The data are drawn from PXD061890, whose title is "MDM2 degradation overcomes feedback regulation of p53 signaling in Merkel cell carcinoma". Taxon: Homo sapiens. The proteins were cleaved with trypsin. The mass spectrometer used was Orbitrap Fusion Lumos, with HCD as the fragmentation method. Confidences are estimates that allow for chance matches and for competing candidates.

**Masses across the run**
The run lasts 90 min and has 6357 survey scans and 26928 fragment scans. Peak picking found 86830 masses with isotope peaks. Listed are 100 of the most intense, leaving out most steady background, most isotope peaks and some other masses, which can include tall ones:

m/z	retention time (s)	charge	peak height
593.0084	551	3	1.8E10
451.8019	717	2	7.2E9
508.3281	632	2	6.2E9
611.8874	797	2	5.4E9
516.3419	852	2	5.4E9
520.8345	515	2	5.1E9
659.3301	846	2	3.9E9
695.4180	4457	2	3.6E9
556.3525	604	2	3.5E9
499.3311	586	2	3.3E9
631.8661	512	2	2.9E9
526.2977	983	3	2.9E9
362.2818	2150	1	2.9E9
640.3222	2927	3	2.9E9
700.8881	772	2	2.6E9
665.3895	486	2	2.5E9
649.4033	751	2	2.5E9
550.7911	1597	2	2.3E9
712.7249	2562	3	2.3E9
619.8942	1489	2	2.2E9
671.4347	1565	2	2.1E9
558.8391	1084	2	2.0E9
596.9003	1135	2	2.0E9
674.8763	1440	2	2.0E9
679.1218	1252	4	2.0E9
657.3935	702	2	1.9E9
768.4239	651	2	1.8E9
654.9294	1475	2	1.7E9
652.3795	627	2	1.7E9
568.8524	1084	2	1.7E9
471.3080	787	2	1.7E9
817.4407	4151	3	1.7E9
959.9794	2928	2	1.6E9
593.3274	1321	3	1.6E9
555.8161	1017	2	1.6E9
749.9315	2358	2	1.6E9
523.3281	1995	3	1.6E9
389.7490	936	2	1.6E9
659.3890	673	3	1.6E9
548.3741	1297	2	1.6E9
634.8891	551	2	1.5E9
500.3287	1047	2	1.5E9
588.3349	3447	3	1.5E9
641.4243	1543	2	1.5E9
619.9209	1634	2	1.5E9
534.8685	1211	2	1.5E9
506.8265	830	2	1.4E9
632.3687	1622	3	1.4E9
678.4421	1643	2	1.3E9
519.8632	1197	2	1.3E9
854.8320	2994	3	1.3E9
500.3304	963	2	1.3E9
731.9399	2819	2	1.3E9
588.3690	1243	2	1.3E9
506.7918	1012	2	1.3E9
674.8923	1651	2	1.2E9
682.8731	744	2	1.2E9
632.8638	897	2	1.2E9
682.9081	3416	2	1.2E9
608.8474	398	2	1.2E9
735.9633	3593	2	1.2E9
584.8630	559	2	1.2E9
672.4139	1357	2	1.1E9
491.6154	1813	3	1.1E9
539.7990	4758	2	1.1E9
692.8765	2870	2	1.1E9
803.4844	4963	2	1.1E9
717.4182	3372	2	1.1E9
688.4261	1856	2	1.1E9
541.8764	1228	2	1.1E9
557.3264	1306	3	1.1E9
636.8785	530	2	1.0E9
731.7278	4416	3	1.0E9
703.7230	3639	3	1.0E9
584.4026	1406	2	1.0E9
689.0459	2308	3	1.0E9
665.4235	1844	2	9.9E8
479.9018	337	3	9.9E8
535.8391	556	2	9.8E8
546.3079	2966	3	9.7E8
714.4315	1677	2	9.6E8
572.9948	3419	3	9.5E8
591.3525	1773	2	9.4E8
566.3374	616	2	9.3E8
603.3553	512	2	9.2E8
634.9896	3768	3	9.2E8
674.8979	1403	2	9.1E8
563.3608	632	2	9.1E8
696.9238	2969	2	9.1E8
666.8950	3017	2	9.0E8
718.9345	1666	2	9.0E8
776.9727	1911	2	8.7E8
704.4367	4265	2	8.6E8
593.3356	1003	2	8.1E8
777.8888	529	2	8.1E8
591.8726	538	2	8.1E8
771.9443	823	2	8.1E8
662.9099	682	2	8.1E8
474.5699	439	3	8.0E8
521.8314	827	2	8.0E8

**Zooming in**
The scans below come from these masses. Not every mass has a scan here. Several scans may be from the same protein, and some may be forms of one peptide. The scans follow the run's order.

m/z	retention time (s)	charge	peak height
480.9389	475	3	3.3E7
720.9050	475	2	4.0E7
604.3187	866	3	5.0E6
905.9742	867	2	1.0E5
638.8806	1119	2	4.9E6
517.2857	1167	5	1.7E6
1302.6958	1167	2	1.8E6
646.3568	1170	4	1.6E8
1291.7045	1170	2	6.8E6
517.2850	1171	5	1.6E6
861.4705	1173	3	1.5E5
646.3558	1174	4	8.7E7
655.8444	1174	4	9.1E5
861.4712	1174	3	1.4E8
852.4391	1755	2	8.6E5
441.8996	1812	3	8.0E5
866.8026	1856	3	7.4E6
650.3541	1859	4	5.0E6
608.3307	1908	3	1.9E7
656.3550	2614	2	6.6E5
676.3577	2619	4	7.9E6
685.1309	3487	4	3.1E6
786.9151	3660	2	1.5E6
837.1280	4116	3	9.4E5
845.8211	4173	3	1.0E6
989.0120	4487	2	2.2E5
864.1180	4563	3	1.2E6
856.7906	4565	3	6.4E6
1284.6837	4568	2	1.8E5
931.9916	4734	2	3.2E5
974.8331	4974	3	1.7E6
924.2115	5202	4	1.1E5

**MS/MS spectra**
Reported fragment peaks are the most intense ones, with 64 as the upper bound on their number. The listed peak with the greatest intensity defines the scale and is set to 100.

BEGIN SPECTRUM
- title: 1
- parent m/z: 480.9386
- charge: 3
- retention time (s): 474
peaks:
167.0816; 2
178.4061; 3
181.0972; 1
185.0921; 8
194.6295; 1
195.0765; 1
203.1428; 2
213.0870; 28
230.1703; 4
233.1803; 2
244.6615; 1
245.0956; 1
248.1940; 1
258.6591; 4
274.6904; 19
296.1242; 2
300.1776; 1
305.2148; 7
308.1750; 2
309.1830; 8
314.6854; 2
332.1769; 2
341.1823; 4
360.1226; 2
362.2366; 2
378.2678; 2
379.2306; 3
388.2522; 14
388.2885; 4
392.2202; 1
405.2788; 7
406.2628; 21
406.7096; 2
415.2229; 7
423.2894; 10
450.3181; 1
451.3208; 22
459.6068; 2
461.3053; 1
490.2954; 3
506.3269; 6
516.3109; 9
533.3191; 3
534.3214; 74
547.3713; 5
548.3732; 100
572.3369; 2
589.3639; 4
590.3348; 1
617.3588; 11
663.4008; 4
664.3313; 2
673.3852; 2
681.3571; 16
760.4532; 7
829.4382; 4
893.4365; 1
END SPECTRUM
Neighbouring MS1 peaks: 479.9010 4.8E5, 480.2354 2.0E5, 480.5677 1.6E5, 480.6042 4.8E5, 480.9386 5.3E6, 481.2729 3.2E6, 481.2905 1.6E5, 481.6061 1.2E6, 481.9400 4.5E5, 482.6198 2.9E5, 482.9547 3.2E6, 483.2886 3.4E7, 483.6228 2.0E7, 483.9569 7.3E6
Potential peptides:
1. (tmtpro)-TQM(ox)PDPK(tmtpro) (firm)
Ion assignments:
- 185.09: internal PD-CO
- 213.09: internal PD
- 245.10: internal M(ox)P
- 274.69: y_2^2+
- 305.21: intact tag
- 360.12: internal M(ox)PD
- 378.27: a_1
- 406.26: b_1
- 451.32: y_1
- 459.61: prec-CH4SO^3+
- 506.33: a_2
- 516.31: b_2-H2O
- 534.32: b_2
- 548.37: y_2
- 617.36: b_3-CH4SO
- 663.40: y_3
- 664.33: b_3-NH3
- 681.36: b_3
- 760.45: y_4
- 829.44: b_5-CH4SO
- 893.44: b_5

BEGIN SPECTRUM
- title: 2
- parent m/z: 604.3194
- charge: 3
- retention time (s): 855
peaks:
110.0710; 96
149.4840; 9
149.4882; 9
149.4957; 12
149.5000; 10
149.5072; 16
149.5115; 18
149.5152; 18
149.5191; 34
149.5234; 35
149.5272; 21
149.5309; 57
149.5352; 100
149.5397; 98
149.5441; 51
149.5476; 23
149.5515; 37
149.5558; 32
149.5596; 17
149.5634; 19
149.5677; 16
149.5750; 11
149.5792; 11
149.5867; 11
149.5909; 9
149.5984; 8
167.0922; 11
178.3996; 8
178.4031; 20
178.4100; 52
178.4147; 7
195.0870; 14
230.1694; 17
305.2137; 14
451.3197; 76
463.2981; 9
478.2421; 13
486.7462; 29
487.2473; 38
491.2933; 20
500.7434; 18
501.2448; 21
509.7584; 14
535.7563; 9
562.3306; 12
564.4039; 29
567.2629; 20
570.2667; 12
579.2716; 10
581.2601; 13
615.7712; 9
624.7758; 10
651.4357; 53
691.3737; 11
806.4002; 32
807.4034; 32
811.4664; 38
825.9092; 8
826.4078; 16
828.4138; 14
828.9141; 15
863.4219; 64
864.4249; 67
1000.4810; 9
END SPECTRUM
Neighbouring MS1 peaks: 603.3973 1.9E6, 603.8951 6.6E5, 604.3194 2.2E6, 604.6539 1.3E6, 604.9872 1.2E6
Potential peptides:
1. (tmtpro)-WAEDGHC(cam)SIK(tmtpro) (firm)
Ion assignments:
- 110.07: imm(H)
- 305.21: intact tag
- 451.32: y_1
- 463.30: a_1
- 491.29: b_1
- 500.74: b_6^2+
- 501.24: b_6^2+ M+1
- 562.33: b_2
- 564.40: y_2
- 651.44: y_3
- 691.37: b_3
- 806.40: b_4
- 807.40: b_4 M+1
- 811.47: y_4
- 863.42: b_5
- 864.42: b_5 M+1
- 1000.48: b_6

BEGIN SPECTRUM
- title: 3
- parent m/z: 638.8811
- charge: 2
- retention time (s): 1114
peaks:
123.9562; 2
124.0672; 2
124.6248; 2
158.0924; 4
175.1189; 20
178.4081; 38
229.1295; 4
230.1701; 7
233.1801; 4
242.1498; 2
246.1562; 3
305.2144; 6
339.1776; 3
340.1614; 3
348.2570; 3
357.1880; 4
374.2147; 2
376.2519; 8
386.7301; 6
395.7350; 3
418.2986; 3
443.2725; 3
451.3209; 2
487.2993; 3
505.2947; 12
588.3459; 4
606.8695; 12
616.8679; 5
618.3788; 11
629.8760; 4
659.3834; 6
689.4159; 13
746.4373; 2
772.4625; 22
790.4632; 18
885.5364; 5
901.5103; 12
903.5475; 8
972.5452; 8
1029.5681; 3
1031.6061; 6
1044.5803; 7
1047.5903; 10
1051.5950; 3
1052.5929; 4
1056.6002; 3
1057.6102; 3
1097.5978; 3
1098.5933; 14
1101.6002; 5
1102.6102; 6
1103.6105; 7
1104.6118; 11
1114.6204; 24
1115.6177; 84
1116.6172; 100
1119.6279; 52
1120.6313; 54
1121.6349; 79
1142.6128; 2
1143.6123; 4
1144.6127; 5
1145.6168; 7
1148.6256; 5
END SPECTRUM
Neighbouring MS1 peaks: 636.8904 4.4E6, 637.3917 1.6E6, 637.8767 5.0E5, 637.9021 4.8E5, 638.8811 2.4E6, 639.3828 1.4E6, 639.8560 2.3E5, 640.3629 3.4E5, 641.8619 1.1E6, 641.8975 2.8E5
Potential peptides:
1. (tmtpro)-AELATLQAR (firm)
Ion assignments:
- 158.09: y_1-NH3
- 175.12: y_1
- 229.13: y_2-NH3
- 246.16: y_2
- 305.21: intact tag
- 348.26: a_1
- 357.19: y_3-NH3
- 374.21: y_3
- 376.25: b_1
- 487.30: y_4
- 505.29: b_2
- 588.35: y_5
- 618.38: b_3
- 629.88: prec-H2O^2+
- 659.38: y_6
- 689.42: b_4
- 772.46: y_7
- 790.46: b_5
- 885.54: b_6-H2O
- 901.51: y_8
- 903.55: b_6
- 1031.61: b_7

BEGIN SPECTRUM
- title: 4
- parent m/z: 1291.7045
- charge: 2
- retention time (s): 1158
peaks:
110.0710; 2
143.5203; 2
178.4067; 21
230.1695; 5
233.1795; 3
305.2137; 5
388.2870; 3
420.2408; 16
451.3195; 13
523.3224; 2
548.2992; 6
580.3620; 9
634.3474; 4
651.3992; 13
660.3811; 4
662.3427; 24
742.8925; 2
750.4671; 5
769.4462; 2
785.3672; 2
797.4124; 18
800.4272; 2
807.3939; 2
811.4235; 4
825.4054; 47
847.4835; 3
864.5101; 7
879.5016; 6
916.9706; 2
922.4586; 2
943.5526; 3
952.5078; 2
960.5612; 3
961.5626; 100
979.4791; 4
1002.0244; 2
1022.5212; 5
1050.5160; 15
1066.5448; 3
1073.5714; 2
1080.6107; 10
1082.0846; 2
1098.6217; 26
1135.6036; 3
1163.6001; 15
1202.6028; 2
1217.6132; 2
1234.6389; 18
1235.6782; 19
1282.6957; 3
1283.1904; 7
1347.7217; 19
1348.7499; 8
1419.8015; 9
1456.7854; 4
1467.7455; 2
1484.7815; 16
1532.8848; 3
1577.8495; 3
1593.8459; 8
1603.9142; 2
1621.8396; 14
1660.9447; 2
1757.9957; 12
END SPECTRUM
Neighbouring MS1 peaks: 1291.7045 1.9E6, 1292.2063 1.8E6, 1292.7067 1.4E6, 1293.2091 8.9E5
Potential peptides:
1. (tmtpro)-DQNYPGAIAIHHPNVAEK(tmtpro) (firm)
Ion assignments:
- 110.07: imm(H)
- 305.21: intact tag
- 420.24: b_1
- 451.32: y_1
- 523.32: internal PGAIAI
- 548.30: b_2
- 580.36: y_2
- 634.35: a_3
- 651.40: y_3
- 662.34: b_3
- 742.89: b_11^2+
- 750.47: y_4
- 797.41: a_4
- 807.39: b_4-H2O
- 811.42: b_12^2+
- 825.41: b_4
- 847.48: y_5-NH3
- 864.51: y_5
- 879.50: y_14^2+
- 916.97: b_14^2+
- 922.46: b_5
- 943.55: y_6-H2O
- 961.56: y_6
- 979.48: b_6
- 1002.02: b_16^2+
- 1022.52: a_7
- 1050.52: b_7
- 1066.54: b_17^2+
- 1073.57: y_17-NH3^2+
- 1080.61: y_7-H2O
- 1082.08: y_17^2+
- 1098.62: y_7
- 1135.60: a_8
- 1163.60: b_8
- 1217.61: b_9-NH3
- 1234.64: b_9
- 1235.68: y_8
- 1282.70: prec-H2O^2+
- 1283.19: prec-NH3^2+
- 1347.72: b_10
- 1419.80: y_10
- 1456.79: a_11
- 1467.75: b_11-NH3
- 1484.78: b_11
- 1532.88: y_11
- 1593.85: a_12
- 1603.91: y_12
- 1621.84: b_12
- 1660.94: y_13
- 1758.00: y_14

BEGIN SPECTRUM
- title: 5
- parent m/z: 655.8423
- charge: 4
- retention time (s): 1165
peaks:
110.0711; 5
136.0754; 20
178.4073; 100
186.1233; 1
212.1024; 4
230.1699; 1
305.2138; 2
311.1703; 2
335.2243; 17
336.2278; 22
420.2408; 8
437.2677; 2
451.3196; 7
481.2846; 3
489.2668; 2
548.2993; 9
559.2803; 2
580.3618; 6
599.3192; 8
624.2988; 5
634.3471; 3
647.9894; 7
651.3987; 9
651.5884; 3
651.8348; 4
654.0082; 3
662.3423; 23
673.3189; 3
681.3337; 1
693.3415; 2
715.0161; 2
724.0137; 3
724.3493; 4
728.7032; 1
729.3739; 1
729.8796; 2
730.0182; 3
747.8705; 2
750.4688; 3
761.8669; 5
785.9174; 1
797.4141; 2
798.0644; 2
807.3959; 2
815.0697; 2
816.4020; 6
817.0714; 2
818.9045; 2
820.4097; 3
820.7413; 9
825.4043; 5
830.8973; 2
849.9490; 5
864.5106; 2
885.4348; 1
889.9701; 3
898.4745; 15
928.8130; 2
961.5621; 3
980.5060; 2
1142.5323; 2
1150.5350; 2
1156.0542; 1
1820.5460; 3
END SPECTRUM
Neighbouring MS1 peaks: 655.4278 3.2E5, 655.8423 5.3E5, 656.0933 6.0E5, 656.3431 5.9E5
Potential peptides: none found

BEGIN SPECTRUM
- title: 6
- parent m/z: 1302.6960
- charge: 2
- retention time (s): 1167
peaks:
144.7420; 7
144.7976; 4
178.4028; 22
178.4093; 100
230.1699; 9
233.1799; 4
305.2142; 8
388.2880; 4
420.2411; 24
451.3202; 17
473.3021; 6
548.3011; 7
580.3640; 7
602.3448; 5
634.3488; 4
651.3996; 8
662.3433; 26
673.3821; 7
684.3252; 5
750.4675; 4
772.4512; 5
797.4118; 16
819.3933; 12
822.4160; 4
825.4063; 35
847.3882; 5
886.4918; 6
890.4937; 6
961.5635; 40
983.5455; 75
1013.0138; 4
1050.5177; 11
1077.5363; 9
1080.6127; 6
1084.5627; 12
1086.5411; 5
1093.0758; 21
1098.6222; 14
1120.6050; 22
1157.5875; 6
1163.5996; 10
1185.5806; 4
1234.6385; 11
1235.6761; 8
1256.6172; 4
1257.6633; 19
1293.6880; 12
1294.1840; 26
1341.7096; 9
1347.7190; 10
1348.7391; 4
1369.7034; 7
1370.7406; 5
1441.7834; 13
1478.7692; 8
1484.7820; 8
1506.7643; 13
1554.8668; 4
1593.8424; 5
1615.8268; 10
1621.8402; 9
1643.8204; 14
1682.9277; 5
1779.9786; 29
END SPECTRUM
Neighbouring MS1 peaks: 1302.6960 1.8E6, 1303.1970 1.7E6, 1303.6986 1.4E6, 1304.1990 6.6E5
Against scan 4, this peptide measures about 21.98 Da heavier. Recurring here: scan 4's b_4, b_7, b_8, b_9, b_10, b_11, b_12 and y_1. Shifted by that mass, divided by the ion's charge: that scan's b_17^2+ to 1077.54, y_2 to 602.34, y_3 to 673.38, y_4 to 772.45, y_5 to 886.49.
Potential peptides:
1. (tmtpro)-DQNYPGAIAIHHPNVAEK(tmtpro) + a sodium ion in place of a proton (+21.982 Da) (site open) (good)
Ion assignments:
- 305.21: intact tag
- 420.24: b_1
- 451.32: y_1
- 548.30: b_2
- 602.34: y_2
- 634.35: a_3
- 662.34: b_3
- 673.38: y_3
- 772.45: y_4
- 797.41: a_4
- 825.41: b_4
- 886.49: y_5
- 890.49: y_14^2+
- 983.55: y_6
- 1050.52: b_7
- 1077.54: b_17^2+
- 1084.56: y_17-NH3^2+
- 1093.08: y_17^2+
- 1120.61: y_7
- 1163.60: b_8
- 1234.64: b_9
- 1257.66: y_8
- 1293.69: prec-H2O^2+
- 1294.18: prec-NH3^2+
- 1347.72: b_10
- 1370.74: y_9
- 1441.78: y_10
- 1484.78: b_11
- 1554.87: y_11
- 1593.84: a_12
- 1621.84: b_12
- 1682.93: y_13
- 1779.98: y_14

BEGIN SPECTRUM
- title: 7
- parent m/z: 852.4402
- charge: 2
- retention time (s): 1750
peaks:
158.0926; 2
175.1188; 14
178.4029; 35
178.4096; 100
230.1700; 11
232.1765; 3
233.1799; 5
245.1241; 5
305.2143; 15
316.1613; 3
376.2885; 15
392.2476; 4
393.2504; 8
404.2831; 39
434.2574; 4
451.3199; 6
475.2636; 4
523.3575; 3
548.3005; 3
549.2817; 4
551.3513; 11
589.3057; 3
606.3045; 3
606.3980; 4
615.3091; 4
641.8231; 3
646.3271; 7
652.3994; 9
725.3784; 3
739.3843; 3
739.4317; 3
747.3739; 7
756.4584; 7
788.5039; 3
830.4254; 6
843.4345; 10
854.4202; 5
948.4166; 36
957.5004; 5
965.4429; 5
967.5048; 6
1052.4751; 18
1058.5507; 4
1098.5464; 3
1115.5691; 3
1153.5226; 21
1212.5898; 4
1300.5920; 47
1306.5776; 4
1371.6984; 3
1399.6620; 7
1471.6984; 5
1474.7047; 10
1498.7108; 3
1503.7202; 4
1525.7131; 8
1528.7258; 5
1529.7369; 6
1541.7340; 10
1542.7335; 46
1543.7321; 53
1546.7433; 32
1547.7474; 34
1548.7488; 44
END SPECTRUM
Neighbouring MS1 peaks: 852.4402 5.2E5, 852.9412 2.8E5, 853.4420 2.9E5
Potential peptides:
1. (tmtpro)-VFTSW(diox)TGGGAAASR (good)
Ion assignments:
- 158.09: y_1-NH3
- 175.12: y_1
- 245.12: y_2-NH3
- 305.21: intact tag
- 316.16: y_3-NH3
- 376.29: a_1
- 404.28: b_1
- 475.26: y_5
- 523.36: a_2
- 551.35: b_2
- 589.31: y_7
- 646.33: y_8
- 652.40: b_3
- 739.43: b_4
- 747.37: y_9
- 843.43: prec-H2O^2+
- 948.42: y_10-NH3
- 957.50: b_5
- 965.44: y_10
- 1052.48: y_11
- 1058.55: b_6
- 1115.57: b_7
- 1153.52: y_12
- 1300.59: y_13
- 1371.70: b_11

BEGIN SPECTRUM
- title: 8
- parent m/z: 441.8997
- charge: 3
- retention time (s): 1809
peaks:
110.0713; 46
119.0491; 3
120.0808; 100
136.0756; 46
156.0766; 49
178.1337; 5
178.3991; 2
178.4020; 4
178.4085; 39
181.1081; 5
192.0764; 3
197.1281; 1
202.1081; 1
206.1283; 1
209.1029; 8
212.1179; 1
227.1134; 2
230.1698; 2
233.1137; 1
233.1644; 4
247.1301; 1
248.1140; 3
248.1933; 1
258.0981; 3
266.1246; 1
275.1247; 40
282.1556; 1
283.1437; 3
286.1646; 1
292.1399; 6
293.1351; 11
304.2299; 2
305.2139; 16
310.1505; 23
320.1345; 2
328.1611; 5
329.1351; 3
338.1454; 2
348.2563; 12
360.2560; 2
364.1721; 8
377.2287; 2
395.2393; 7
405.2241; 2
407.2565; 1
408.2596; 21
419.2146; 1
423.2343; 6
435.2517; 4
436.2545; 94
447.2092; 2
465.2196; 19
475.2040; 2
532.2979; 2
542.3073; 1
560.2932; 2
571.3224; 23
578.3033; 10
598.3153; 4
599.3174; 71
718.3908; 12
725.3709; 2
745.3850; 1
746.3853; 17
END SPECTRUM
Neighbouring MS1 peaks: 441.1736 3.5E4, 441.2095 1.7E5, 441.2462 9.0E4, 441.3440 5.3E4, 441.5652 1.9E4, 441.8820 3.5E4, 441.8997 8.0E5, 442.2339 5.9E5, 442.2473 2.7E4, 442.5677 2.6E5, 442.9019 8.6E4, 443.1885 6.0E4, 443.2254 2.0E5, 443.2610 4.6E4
Potential peptides:
1. (tmtpro)-MYFLTAHH (firm)
Ion assignments:
- 110.07: imm(H)
- 120.08: imm(F)
- 136.08: imm(Y)
- 156.08: y_1
- 181.11: internal AH-CO
- 209.10: internal AH
- 233.11: y_4^2+
- 275.12: y_2-H2O
- 292.14: internal TAH-H2O
- 293.14: y_2
- 305.21: intact tag
- 310.15: internal TAH
- 364.17: y_3
- 408.26: a_1
- 423.23: internal LTAH
- 436.25: b_1
- 447.21: y_4-H2O
- 465.22: y_4
- 560.29: y_5-H2O
- 571.32: a_2
- 578.30: y_5
- 599.32: b_2
- 718.39: a_3
- 725.37: y_6
- 746.39: b_3

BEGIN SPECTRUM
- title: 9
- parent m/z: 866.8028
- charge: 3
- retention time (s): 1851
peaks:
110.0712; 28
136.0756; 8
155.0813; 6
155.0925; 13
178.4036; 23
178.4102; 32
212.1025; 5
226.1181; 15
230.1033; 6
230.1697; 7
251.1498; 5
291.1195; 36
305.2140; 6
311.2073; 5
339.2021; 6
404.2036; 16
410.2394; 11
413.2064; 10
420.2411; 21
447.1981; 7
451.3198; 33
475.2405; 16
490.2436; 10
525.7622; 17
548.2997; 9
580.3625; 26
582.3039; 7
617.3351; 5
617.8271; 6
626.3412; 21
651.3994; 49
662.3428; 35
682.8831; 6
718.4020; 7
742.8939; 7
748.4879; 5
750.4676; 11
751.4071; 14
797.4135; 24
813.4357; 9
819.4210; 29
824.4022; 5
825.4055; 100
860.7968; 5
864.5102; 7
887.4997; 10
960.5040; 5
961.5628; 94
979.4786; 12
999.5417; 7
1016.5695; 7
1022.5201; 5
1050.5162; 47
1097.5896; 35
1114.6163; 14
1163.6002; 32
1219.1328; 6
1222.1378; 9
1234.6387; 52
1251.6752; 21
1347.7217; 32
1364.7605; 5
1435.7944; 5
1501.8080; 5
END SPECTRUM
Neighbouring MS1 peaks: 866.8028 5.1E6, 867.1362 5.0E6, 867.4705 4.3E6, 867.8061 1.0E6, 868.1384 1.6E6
Compared with scan 4, this peptide measures about 15.99 Da heavier. Shared peaks include that scan's b_10, b_11^2+, y_1, y_2, y_3, y_4, y_5 and y_6. Moved by the same mass, divided by the ion's charge: scan 4's b_12^2+ to 819.42, y_7 to 1114.62, y_8 to 1251.68, y_10 to 1435.79, y_14^2+ to 887.50.
Potential peptides:
1. (tmtpro)-DQNYPGAIAIHH(ox)PNVAEK(tmtpro) (good)
Ion assignments:
- 110.07: imm(H)
- 136.08: imm(Y)
- 155.08: internal PG
- 212.10: internal PN
- 226.12: internal PGA
- 251.15: internal IH
- 291.12: internal HH(ox)
- 305.21: intact tag
- 339.20: internal PGAI
- 404.20: internal IHH(ox)
- 410.24: internal PGAIA
- 420.24: b_1
- 451.32: y_1
- 475.24: internal AIHH(ox)
- 548.30: b_2
- 580.36: y_2
- 617.34: y_8-H2O^2+
- 617.83: y_8-NH3^2+
- 626.34: y_8^2+
- 651.40: y_3
- 662.34: b_3
- 682.88: y_9^2+
- 718.40: y_10^2+
- 742.89: b_11^2+
- 750.47: y_4
- 797.41: a_4
- 819.42: b_12^2+
- 825.41: b_4
- 860.80: prec-H2O^3+
- 864.51: y_5
- 887.50: y_14^2+
- 961.56: y_6
- 979.48: b_6
- 1022.52: a_7
- 1050.52: b_7
- 1097.59: y_7-NH3
- 1114.62: y_7
- 1163.60: b_8
- 1234.64: b_9
- 1251.68: y_8
- 1347.72: b_10
- 1364.76: y_9
- 1435.79: y_10

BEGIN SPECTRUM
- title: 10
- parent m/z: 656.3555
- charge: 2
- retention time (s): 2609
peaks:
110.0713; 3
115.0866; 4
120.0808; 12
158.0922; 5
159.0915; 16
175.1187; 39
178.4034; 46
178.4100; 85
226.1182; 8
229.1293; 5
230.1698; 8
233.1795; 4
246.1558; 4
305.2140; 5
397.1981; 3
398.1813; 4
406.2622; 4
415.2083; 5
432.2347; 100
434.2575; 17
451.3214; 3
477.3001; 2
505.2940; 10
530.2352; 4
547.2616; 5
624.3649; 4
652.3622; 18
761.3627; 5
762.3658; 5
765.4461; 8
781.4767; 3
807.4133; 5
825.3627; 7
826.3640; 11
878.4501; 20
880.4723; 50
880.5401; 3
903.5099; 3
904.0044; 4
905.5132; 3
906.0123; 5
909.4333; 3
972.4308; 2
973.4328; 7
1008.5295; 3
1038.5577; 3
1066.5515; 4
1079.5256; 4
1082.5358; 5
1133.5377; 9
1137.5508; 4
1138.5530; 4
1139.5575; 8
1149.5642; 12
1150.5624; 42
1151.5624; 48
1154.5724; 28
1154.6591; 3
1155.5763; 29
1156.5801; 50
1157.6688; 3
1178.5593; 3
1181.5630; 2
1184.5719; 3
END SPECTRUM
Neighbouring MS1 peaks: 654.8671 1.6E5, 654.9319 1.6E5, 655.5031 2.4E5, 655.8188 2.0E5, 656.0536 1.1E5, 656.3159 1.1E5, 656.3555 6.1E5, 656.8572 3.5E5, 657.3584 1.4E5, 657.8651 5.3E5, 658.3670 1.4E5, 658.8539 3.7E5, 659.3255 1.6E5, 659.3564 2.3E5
Potential peptides:
1. (tmtpro)-EAFIDWAR (firm)
Ion assignments:
- 120.08: imm(F)
- 158.09: y_1-NH3
- 159.09: imm(W)
- 175.12: y_1
- 229.13: y_2-NH3
- 246.16: y_2
- 305.21: intact tag
- 406.26: a_1
- 415.21: y_3-NH3
- 432.23: y_3
- 434.26: b_1
- 477.30: a_2
- 505.29: b_2
- 530.24: y_4-NH3
- 547.26: y_4
- 624.36: a_3
- 652.36: b_3
- 765.45: b_4
- 807.41: y_6
- 878.45: y_7
- 880.47: b_5
- 1038.56: a_6
- 1066.55: b_6

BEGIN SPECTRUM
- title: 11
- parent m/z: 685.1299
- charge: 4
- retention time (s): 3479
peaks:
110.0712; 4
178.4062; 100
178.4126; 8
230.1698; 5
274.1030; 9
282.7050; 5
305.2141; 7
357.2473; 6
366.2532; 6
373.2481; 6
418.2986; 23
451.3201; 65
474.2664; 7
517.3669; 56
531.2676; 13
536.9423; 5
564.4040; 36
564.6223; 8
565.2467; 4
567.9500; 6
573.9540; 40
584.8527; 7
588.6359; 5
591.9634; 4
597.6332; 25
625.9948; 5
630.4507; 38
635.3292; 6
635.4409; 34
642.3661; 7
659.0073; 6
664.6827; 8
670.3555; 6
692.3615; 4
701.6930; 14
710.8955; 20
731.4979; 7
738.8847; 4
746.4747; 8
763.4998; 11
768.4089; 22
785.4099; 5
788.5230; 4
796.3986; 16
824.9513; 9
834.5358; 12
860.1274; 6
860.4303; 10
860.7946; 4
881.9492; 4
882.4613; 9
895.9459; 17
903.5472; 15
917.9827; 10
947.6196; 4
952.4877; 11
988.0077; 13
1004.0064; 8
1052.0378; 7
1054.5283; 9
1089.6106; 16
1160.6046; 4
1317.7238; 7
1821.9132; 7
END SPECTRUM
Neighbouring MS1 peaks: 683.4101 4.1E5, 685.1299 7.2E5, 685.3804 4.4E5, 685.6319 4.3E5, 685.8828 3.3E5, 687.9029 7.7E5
Potential peptides: no peptide assigned

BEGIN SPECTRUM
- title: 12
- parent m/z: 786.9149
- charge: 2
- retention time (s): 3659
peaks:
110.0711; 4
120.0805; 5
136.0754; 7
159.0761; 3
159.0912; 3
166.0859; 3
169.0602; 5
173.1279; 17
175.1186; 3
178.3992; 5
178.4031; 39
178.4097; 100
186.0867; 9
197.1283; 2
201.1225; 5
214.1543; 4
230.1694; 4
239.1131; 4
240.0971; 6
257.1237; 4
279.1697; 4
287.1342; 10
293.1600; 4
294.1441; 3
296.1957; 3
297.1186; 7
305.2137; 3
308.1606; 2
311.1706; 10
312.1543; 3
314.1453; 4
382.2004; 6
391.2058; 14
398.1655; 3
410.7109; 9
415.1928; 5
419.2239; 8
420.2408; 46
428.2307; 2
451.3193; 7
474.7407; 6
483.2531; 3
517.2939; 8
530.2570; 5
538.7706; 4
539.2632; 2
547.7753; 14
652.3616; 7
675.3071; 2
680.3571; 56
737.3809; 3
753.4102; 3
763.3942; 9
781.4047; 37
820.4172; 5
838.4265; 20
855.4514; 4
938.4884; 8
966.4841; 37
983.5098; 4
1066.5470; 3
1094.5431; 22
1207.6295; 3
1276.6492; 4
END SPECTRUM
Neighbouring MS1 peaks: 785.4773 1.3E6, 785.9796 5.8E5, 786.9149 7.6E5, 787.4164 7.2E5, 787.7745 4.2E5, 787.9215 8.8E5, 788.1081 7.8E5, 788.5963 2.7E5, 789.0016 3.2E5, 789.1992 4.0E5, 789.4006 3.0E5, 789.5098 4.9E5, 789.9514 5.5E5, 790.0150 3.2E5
Potential peptides:
1. (tmtpro)-DPYTGQQISLF (firm)
Ion assignments:
- 120.08: imm(F)
- 136.08: imm(Y)
- 159.08: internal TG
- 166.09: y_1
- 173.13: internal IS-CO
- 186.09: internal GQ
- 201.12: internal IS
- 257.12: internal QQ
- 279.17: y_2
- 287.13: internal TGQ
- 305.21: intact tag
- 314.15: internal GQQ
- 415.19: internal TGQQ
- 420.24: b_1
- 517.29: b_2
- 652.36: a_3
- 675.31: internal PYTGQQ
- 680.36: b_3
- 753.41: a_4
- 763.39: b_4-H2O
- 781.40: b_4
- 820.42: b_5-H2O
- 838.43: b_5
- 938.49: a_6
- 966.48: b_6
- 1066.55: a_7
- 1094.54: b_7
- 1207.63: b_8
- 1276.65: b_9-H2O

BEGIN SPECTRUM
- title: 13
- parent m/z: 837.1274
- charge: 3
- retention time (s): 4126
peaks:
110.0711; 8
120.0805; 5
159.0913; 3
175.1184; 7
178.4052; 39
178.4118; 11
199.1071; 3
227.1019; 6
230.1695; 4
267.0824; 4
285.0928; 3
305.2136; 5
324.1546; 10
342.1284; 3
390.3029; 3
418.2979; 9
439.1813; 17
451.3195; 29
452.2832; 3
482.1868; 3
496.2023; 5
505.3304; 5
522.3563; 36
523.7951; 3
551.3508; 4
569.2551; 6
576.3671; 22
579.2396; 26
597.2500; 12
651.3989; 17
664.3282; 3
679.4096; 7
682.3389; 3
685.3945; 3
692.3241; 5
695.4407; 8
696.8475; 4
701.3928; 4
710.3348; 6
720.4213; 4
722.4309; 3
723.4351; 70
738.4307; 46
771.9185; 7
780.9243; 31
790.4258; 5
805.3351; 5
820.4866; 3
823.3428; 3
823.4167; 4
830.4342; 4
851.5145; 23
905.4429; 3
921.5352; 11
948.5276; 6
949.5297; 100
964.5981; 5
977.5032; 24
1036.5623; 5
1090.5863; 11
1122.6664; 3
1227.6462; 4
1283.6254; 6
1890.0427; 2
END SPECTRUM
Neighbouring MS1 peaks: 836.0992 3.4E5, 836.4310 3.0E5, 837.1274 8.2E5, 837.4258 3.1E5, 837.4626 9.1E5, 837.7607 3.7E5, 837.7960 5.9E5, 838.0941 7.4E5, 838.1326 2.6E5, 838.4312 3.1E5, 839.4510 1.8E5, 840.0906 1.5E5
Potential peptides:
1. (tmtpro)-LSAFPEPPEDGTLLSEAK(tmtpro) (firm)
Ion assignments:
- 120.08: imm(F)
- 199.11: internal PE-CO
- 227.10: internal PE
- 305.21: intact tag
- 324.15: internal PEP
- 342.13: internal PED
- 390.30: a_1
- 418.30: b_1
- 439.18: internal PPED
- 451.32: y_1
- 496.20: internal PPEDG
- 505.33: b_2
- 522.36: y_2
- 576.37: b_3
- 597.25: internal PPEDGT
- 651.40: y_3
- 695.44: a_4
- 720.42: y_4-H2O
- 723.44: b_4
- 738.43: y_4
- 771.92: y_12-H2O^2+
- 780.92: y_12^2+
- 820.49: b_5
- 851.51: y_5
- 949.53: b_6
- 964.60: y_6
- 1122.67: y_8
Probably mixed in: (tmtpro)-FVQLEDC(cam)SHIFEVQALDR [z=3] - y_1 175.12, b_2 551.35, b_3 679.41, y_6 701.39, y_7 830.43, b_5 921.54, y_8 977.50, b_6 1036.56, y_9 1090.59, y_10 1227.65, b_8 1283.63

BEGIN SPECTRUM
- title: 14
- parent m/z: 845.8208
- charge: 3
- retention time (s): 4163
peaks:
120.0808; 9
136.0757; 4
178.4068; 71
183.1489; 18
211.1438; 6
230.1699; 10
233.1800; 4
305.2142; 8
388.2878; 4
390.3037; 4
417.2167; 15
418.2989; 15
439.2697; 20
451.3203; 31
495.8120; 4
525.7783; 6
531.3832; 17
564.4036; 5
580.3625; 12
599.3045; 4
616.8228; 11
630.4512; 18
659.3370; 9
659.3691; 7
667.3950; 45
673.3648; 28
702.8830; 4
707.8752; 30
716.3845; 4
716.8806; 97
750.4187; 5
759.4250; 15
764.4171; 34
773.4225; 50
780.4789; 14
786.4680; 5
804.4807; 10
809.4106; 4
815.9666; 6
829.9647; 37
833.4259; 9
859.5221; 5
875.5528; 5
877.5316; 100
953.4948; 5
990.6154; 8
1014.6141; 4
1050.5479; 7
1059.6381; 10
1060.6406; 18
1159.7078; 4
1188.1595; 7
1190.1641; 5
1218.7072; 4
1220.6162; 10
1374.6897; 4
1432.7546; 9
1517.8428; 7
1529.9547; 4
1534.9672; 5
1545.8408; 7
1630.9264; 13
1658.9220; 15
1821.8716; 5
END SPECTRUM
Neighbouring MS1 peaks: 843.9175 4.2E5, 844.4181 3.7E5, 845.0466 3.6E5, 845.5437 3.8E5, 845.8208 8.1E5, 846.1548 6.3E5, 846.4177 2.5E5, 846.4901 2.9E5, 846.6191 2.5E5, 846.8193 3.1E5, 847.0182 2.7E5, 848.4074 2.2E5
Potential peptides:
1. (tmtpro)-C(cam)RPDQLTGLSLLPLSEK(tmtpro) (firm)
Ion assignments:
- 183.15: internal LP-CO
- 211.14: internal LP
- 305.21: intact tag
- 417.22: b_4^2+
- 439.27: y_5^2+
- 451.32: y_1
- 495.81: y_6^2+
- 580.36: y_2
- 616.82: b_8^2+
- 667.40: y_3
- 673.36: b_9^2+
- 707.88: b_10-H2O^2+
- 716.88: b_10^2+
- 764.42: b_11-H2O^2+
- 773.42: b_11^2+
- 780.48: y_4
- 829.96: b_12^2+
- 833.43: b_4
- 859.52: y_5-H2O
- 877.53: y_5
- 990.62: y_6
- 1432.75: b_10
- 1517.84: a_11
- 1545.84: b_11
- 1630.93: a_12
- 1658.92: b_12

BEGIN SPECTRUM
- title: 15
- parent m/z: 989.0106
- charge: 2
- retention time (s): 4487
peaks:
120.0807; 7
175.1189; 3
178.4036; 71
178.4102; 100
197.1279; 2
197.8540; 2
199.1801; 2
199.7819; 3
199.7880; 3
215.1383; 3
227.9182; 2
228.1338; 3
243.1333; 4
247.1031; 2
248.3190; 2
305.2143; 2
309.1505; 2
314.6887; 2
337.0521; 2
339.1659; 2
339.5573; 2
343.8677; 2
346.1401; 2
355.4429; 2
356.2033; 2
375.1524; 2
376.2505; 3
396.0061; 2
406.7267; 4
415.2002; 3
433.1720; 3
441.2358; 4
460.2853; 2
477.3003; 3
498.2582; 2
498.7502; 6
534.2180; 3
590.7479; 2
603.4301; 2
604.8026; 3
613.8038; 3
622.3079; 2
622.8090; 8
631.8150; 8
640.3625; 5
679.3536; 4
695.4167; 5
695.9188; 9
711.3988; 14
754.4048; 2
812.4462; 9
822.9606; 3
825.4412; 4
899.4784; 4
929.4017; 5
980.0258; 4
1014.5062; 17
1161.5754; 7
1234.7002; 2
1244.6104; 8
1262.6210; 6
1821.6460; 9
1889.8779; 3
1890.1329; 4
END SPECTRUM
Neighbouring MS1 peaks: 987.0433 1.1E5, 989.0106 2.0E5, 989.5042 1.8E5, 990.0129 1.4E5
Potential peptides:
1. (tmtpro)-ATYATSDFTLLELNN (firm)
Ion assignments:
- 120.08: imm(F)
- 247.10: y_2
- 305.21: intact tag
- 376.25: b_1
- 477.30: b_2
- 640.36: b_3
- 711.40: b_4
- 812.45: b_5
- 899.48: b_6
- 1014.51: b_7
- 1161.58: b_8
- 1244.61: b_9-H2O
- 1262.62: b_9

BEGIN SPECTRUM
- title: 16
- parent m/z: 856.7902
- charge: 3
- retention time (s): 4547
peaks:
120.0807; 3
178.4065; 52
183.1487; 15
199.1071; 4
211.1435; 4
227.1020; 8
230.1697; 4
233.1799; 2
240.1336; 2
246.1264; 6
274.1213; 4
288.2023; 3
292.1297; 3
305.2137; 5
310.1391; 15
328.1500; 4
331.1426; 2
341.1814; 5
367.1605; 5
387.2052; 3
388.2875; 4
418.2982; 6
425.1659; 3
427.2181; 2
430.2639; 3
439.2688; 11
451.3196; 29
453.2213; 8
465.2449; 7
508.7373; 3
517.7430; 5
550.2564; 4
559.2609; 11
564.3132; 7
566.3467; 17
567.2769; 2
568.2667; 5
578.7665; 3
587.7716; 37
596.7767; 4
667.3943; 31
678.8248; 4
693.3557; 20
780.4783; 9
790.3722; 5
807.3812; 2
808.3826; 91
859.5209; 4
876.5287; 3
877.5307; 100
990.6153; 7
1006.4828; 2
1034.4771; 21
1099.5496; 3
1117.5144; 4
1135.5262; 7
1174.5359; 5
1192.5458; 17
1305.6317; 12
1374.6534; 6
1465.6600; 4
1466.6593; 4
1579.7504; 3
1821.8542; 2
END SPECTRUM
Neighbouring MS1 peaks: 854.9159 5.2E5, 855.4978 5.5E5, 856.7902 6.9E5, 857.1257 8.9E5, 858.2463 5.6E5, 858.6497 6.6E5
Potential peptides:
1. (tmtpro)-C(cam)VEDPETGLC(cam)LLPLTDK(tmtpro) (firm)
Ion assignments:
- 183.15: internal LP-CO
- 199.11: internal PE-CO
- 211.14: internal LP
- 227.10: internal PE
- 246.13: internal LC(cam)-CO
- 274.12: internal LC(cam)
- 305.21: intact tag
- 310.14: internal PET-H2O
- 328.15: internal PET
- 331.14: internal GLC(cam)
- 387.21: internal LC(cam)L
- 427.22: internal PLTD
- 430.26: y_5-H2O^2+
- 439.27: y_5^2+
- 451.32: y_1
- 465.24: b_1
- 564.31: b_2
- 566.35: y_2
- 667.39: y_3
- 693.36: b_3
- 780.48: y_4
- 790.37: b_4-H2O
- 808.38: b_4
- 859.52: y_5-H2O
- 877.53: y_5
- 990.62: y_6
- 1006.48: a_6
- 1034.48: b_6
- 1117.51: b_7-H2O
- 1135.53: b_7
- 1174.54: b_8-H2O
- 1192.55: b_8
- 1305.63: b_9
- 1465.66: b_10
- 1466.66: b_10 M+1

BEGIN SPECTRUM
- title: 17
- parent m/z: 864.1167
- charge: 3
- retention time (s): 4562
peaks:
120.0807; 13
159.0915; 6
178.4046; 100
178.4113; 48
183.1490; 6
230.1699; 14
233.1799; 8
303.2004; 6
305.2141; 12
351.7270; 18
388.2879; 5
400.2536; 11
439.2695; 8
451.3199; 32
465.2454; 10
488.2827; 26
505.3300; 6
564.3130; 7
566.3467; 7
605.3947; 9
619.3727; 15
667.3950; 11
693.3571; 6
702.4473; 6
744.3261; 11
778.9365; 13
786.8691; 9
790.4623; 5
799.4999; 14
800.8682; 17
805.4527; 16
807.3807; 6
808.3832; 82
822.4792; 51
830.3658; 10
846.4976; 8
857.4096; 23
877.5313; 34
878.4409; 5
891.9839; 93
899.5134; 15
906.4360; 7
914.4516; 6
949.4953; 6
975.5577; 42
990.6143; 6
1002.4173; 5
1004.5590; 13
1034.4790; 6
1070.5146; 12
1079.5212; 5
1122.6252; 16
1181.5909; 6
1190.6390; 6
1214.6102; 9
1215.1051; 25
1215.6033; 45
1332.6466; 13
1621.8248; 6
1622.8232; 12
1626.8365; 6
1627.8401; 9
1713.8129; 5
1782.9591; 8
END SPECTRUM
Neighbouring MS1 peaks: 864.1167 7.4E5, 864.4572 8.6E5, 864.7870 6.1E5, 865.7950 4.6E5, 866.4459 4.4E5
Potential peptides: no confident match

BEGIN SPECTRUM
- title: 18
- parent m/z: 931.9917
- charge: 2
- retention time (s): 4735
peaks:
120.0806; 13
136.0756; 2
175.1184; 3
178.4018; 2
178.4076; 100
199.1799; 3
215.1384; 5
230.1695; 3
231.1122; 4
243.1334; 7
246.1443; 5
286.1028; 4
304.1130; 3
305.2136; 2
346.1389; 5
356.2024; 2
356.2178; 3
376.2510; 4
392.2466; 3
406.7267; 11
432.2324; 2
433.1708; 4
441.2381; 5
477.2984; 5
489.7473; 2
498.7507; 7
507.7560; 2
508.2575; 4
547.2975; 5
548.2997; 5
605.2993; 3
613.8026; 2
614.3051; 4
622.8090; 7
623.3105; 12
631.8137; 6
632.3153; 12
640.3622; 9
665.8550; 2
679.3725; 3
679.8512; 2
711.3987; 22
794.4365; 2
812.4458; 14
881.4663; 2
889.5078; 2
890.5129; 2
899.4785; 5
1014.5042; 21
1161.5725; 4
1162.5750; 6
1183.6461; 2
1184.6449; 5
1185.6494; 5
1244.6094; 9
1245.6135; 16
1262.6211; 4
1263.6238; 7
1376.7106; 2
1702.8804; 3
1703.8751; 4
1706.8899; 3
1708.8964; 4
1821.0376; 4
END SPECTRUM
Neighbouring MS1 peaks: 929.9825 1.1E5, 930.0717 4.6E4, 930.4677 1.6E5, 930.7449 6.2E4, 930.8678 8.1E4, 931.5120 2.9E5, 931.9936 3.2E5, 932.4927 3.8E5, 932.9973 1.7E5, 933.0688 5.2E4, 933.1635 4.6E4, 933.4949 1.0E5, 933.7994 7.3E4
Relative to scan 15, the neutral mass is about 114.04 Da lighter. Recurring here: scan 15's b_2, b_3, b_4, b_5, b_6, b_7, b_8 and b_9.
Potential peptides:
1. (tmtpro)-ATYATSDFTLLELN (firm)
Ion assignments:
- 120.08: imm(F)
- 136.08: imm(Y)
- 246.14: y_2
- 286.10: internal TSD-H2O
- 304.11: internal TSD
- 305.21: intact tag
- 356.22: internal LLE
- 376.25: b_1
- 477.30: b_2
- 640.36: b_3
- 711.40: b_4
- 794.44: b_5-H2O
- 812.45: b_5
- 881.47: b_6-H2O
- 899.48: b_6
- 1014.50: b_7
- 1161.57: b_8
- 1162.58: b_8 M+1
- 1244.61: b_9-H2O
- 1262.62: b_9

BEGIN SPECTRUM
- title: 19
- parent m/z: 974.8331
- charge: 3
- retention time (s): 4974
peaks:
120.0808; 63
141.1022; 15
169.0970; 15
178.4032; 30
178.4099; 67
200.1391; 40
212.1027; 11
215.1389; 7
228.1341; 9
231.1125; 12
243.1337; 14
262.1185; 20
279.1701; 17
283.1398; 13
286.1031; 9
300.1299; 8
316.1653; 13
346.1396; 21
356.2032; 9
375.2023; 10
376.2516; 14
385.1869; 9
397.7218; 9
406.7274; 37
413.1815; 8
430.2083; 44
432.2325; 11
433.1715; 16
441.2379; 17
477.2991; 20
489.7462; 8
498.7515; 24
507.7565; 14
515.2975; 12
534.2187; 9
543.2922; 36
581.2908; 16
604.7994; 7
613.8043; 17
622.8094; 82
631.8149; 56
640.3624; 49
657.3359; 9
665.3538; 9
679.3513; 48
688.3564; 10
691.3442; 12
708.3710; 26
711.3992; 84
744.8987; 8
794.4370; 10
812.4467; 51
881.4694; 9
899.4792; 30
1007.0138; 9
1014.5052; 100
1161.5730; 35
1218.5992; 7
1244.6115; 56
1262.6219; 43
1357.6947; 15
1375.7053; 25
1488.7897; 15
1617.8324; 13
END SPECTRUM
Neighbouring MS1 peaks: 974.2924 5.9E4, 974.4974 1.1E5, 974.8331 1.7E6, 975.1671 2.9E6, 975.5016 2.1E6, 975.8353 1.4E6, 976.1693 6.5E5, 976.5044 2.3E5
Against scan 15, this peptide measures about 945.47 Da heavier. Recurring here: scan 15's b_2, b_3, b_4, b_5, b_6, b_7, b_8 and b_9.
Potential peptides:
1. (tmtpro)-ATYATSDFTLLELNNAANPAFNLF (firm)
Ion assignments:
- 120.08: imm(F)
- 141.10: internal PA-CO
- 169.10: internal PA
- 200.14: internal LN-CO
- 212.10: internal NP
- 215.14: internal TL
- 228.13: internal LN
- 243.13: internal LE
- 262.12: internal FN
- 279.17: y_2
- 283.14: internal ANP
- 300.13: internal NNA
- 316.17: internal PAF
- 375.20: y_3-H2O
- 376.25: b_1
- 430.21: internal NPAF
- 477.30: b_2
- 543.29: internal PAFNL
- 640.36: b_3
- 691.34: y_6-NH3
- 708.37: y_6
- 711.40: b_4
- 794.44: b_5-H2O
- 812.45: b_5
- 881.47: b_6-H2O
- 899.48: b_6
- 1014.51: b_7
- 1161.57: b_8
- 1244.61: b_9-H2O
- 1262.62: b_9
- 1357.69: b_10-H2O
- 1375.71: b_10
- 1488.79: b_11
- 1617.83: b_12

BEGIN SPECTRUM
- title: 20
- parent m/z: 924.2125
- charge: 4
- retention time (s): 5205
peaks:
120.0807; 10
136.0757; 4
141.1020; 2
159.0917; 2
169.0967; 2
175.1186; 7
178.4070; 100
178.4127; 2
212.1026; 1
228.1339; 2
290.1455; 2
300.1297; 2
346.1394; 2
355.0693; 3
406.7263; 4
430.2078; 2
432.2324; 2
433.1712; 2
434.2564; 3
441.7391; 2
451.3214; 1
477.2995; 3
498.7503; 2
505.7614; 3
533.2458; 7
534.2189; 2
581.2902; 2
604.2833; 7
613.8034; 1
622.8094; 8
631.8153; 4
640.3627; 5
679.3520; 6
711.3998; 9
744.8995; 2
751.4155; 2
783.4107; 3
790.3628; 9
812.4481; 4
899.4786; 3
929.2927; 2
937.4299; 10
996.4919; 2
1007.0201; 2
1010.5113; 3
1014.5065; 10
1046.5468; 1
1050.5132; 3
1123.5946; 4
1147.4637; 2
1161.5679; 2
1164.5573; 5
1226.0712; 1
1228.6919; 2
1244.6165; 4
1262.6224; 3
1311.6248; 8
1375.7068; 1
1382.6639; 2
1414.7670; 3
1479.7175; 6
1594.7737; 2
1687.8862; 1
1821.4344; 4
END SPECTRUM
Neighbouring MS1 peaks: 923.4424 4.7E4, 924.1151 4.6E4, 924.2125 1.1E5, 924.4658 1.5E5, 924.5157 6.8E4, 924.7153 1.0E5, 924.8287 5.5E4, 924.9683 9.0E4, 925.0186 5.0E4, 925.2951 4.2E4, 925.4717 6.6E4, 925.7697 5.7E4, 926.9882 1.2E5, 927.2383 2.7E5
Relative to scan 19, this peptide measures about 771.34 Da heavier. The peaks in common include that scan's b_3, b_4, b_5, b_6, b_7, b_8, b_9 and b_10. Shifted by that mass: that scan's y_2 to 1050.51 (y_8 here), y_6 to 1479.72 (y_12 here).
Potential peptides:
1. (tmtpro)-ATYATSDFTLLELNNAANPAFNLFWAGWDR (firm)
Ion assignments:
- 120.08: imm(F)
- 136.08: imm(Y)
- 159.09: imm(W)
- 175.12: y_1
- 290.15: y_2
- 300.13: internal NNA
- 430.21: internal NPAF
- 477.30: b_2
- 533.25: y_4
- 604.28: y_5
- 640.36: b_3
- 711.40: b_4
- 790.36: y_6
- 812.45: b_5
- 899.48: b_6
- 937.43: y_7
- 996.49: b_7-H2O
- 1014.51: b_7
- 1050.51: y_8
- 1161.57: b_8
- 1164.56: y_9
- 1244.62: b_9-H2O
- 1262.62: b_9
- 1311.62: y_10
- 1375.71: b_10
- 1382.66: y_11
- 1479.72: y_12

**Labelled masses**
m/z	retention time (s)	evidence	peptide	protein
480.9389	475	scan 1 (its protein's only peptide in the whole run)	(tmtpro)-TQM(ox)PDPK(tmtpro)	ZNF706 (rests on one peptide)
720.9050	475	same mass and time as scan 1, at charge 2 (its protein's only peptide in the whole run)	(tmtpro)-TQM(ox)PDPK(tmtpro)	ZNF706 (rests on one peptide)
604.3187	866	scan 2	(tmtpro)-WAEDGHC(cam)SIK(tmtpro)	ERO1B
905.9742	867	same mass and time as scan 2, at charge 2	(tmtpro)-WAEDGHC(cam)SIK(tmtpro)	ERO1B
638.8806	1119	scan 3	(tmtpro)-AELATLQAR	CEP131
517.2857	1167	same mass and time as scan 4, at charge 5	(tmtpro)-DQNYPGAIAIHHPNVAEK(tmtpro)	Protease 1 (P15636) of Achromobacter lyticus, a contaminant
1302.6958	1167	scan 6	(tmtpro)-DQNYPGAIAIHHPNVAEK(tmtpro) plus a sodium ion in place of a proton (+21.982 Da), site not determined	Protease 1 (P15636) of Achromobacter lyticus, a contaminant
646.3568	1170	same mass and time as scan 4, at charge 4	(tmtpro)-DQNYPGAIAIHHPNVAEK(tmtpro)	Protease 1 (P15636) of Achromobacter lyticus, a contaminant
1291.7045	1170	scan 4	(tmtpro)-DQNYPGAIAIHHPNVAEK(tmtpro)	Protease 1 (P15636) of Achromobacter lyticus, a contaminant
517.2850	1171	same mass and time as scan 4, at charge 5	(tmtpro)-DQNYPGAIAIHHPNVAEK(tmtpro)	Protease 1 (P15636) of Achromobacter lyticus, a contaminant
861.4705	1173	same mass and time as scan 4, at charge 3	(tmtpro)-DQNYPGAIAIHHPNVAEK(tmtpro)	Protease 1 (P15636) of Achromobacter lyticus, a contaminant
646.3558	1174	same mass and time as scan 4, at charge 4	(tmtpro)-DQNYPGAIAIHHPNVAEK(tmtpro)	Protease 1 (P15636) of Achromobacter lyticus, a contaminant
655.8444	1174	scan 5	unassigned	-
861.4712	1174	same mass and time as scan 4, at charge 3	(tmtpro)-DQNYPGAIAIHHPNVAEK(tmtpro)	Protease 1 (P15636) of Achromobacter lyticus, a contaminant
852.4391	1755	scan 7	(tmtpro)-VFTSW(diox)TGGGAAASR	Protease 1 (P15636) of Achromobacter lyticus, a contaminant
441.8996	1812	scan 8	(tmtpro)-MYFLTAHH	Protease 1 (P15636) of Achromobacter lyticus, a contaminant
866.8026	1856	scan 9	(tmtpro)-DQNYPGAIAIHH(ox)PNVAEK(tmtpro)	Protease 1 (P15636) of Achromobacter lyticus, a contaminant
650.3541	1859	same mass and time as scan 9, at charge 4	(tmtpro)-DQNYPGAIAIHH(ox)PNVAEK(tmtpro)	Protease 1 (P15636) of Achromobacter lyticus, a contaminant
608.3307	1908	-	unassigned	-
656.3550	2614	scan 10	(tmtpro)-EAFIDWAR	ERO1B
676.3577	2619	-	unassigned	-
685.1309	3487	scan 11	unassigned	-
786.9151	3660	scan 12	(tmtpro)-DPYTGQQISLF	PLEC (or a close relative)
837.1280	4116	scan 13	(tmtpro)-LSAFPEPPEDGTLLSEAK(tmtpro)	CEP131
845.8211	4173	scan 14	(tmtpro)-C(cam)RPDQLTGLSLLPLSEK(tmtpro)	PLEC
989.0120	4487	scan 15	(tmtpro)-ATYATSDFTLLELNN	Protease 1 (P15636) of Achromobacter lyticus, a contaminant
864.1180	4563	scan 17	unassigned	-
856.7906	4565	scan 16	(tmtpro)-C(cam)VEDPETGLC(cam)LLPLTDK(tmtpro)	PLEC
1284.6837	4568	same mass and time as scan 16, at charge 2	(tmtpro)-C(cam)VEDPETGLC(cam)LLPLTDK(tmtpro)	PLEC
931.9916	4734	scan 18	(tmtpro)-ATYATSDFTLLELN	Protease 1 (P15636) of Achromobacter lyticus, a contaminant
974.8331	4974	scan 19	(tmtpro)-ATYATSDFTLLELNNAANPAFNLF	Protease 1 (P15636) of Achromobacter lyticus, a contaminant
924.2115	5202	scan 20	(tmtpro)-ATYATSDFTLLELNNAANPAFNLFWAGWDR	Protease 1 (P15636) of Achromobacter lyticus, a contaminant

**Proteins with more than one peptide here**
- Scans 2 and 10: 2 peptides of ERO1-like protein beta (ERO1B, Q86YB8). These scans cover residues 84-93 and 149-156 of its 467 residues.
- Scans 3 and 13: 2 peptides of Centrosomal protein of 131 kDa (CEP131, Q9UPN4). These scans cover residues 511-528 and 1020-1028 of its 1083 residues.
- Scans 4, 6, 7, 8, 9, 15, 18, 19 and 20: 7 peptides of Protease 1 (P15636, Achromobacter lyticus), a common contaminant. These scans cover residues 255-262, 312-341, 343-360 and 435-448 of its 653 residues.
- Scans 12, 14 and 16: 3 peptides of Plectin (PLEC, Q15149). These scans cover residues 2916-2926, 3008-3024 and 3336-3352 of its 4684 residues. 1 of the peptides could also come from a close relative.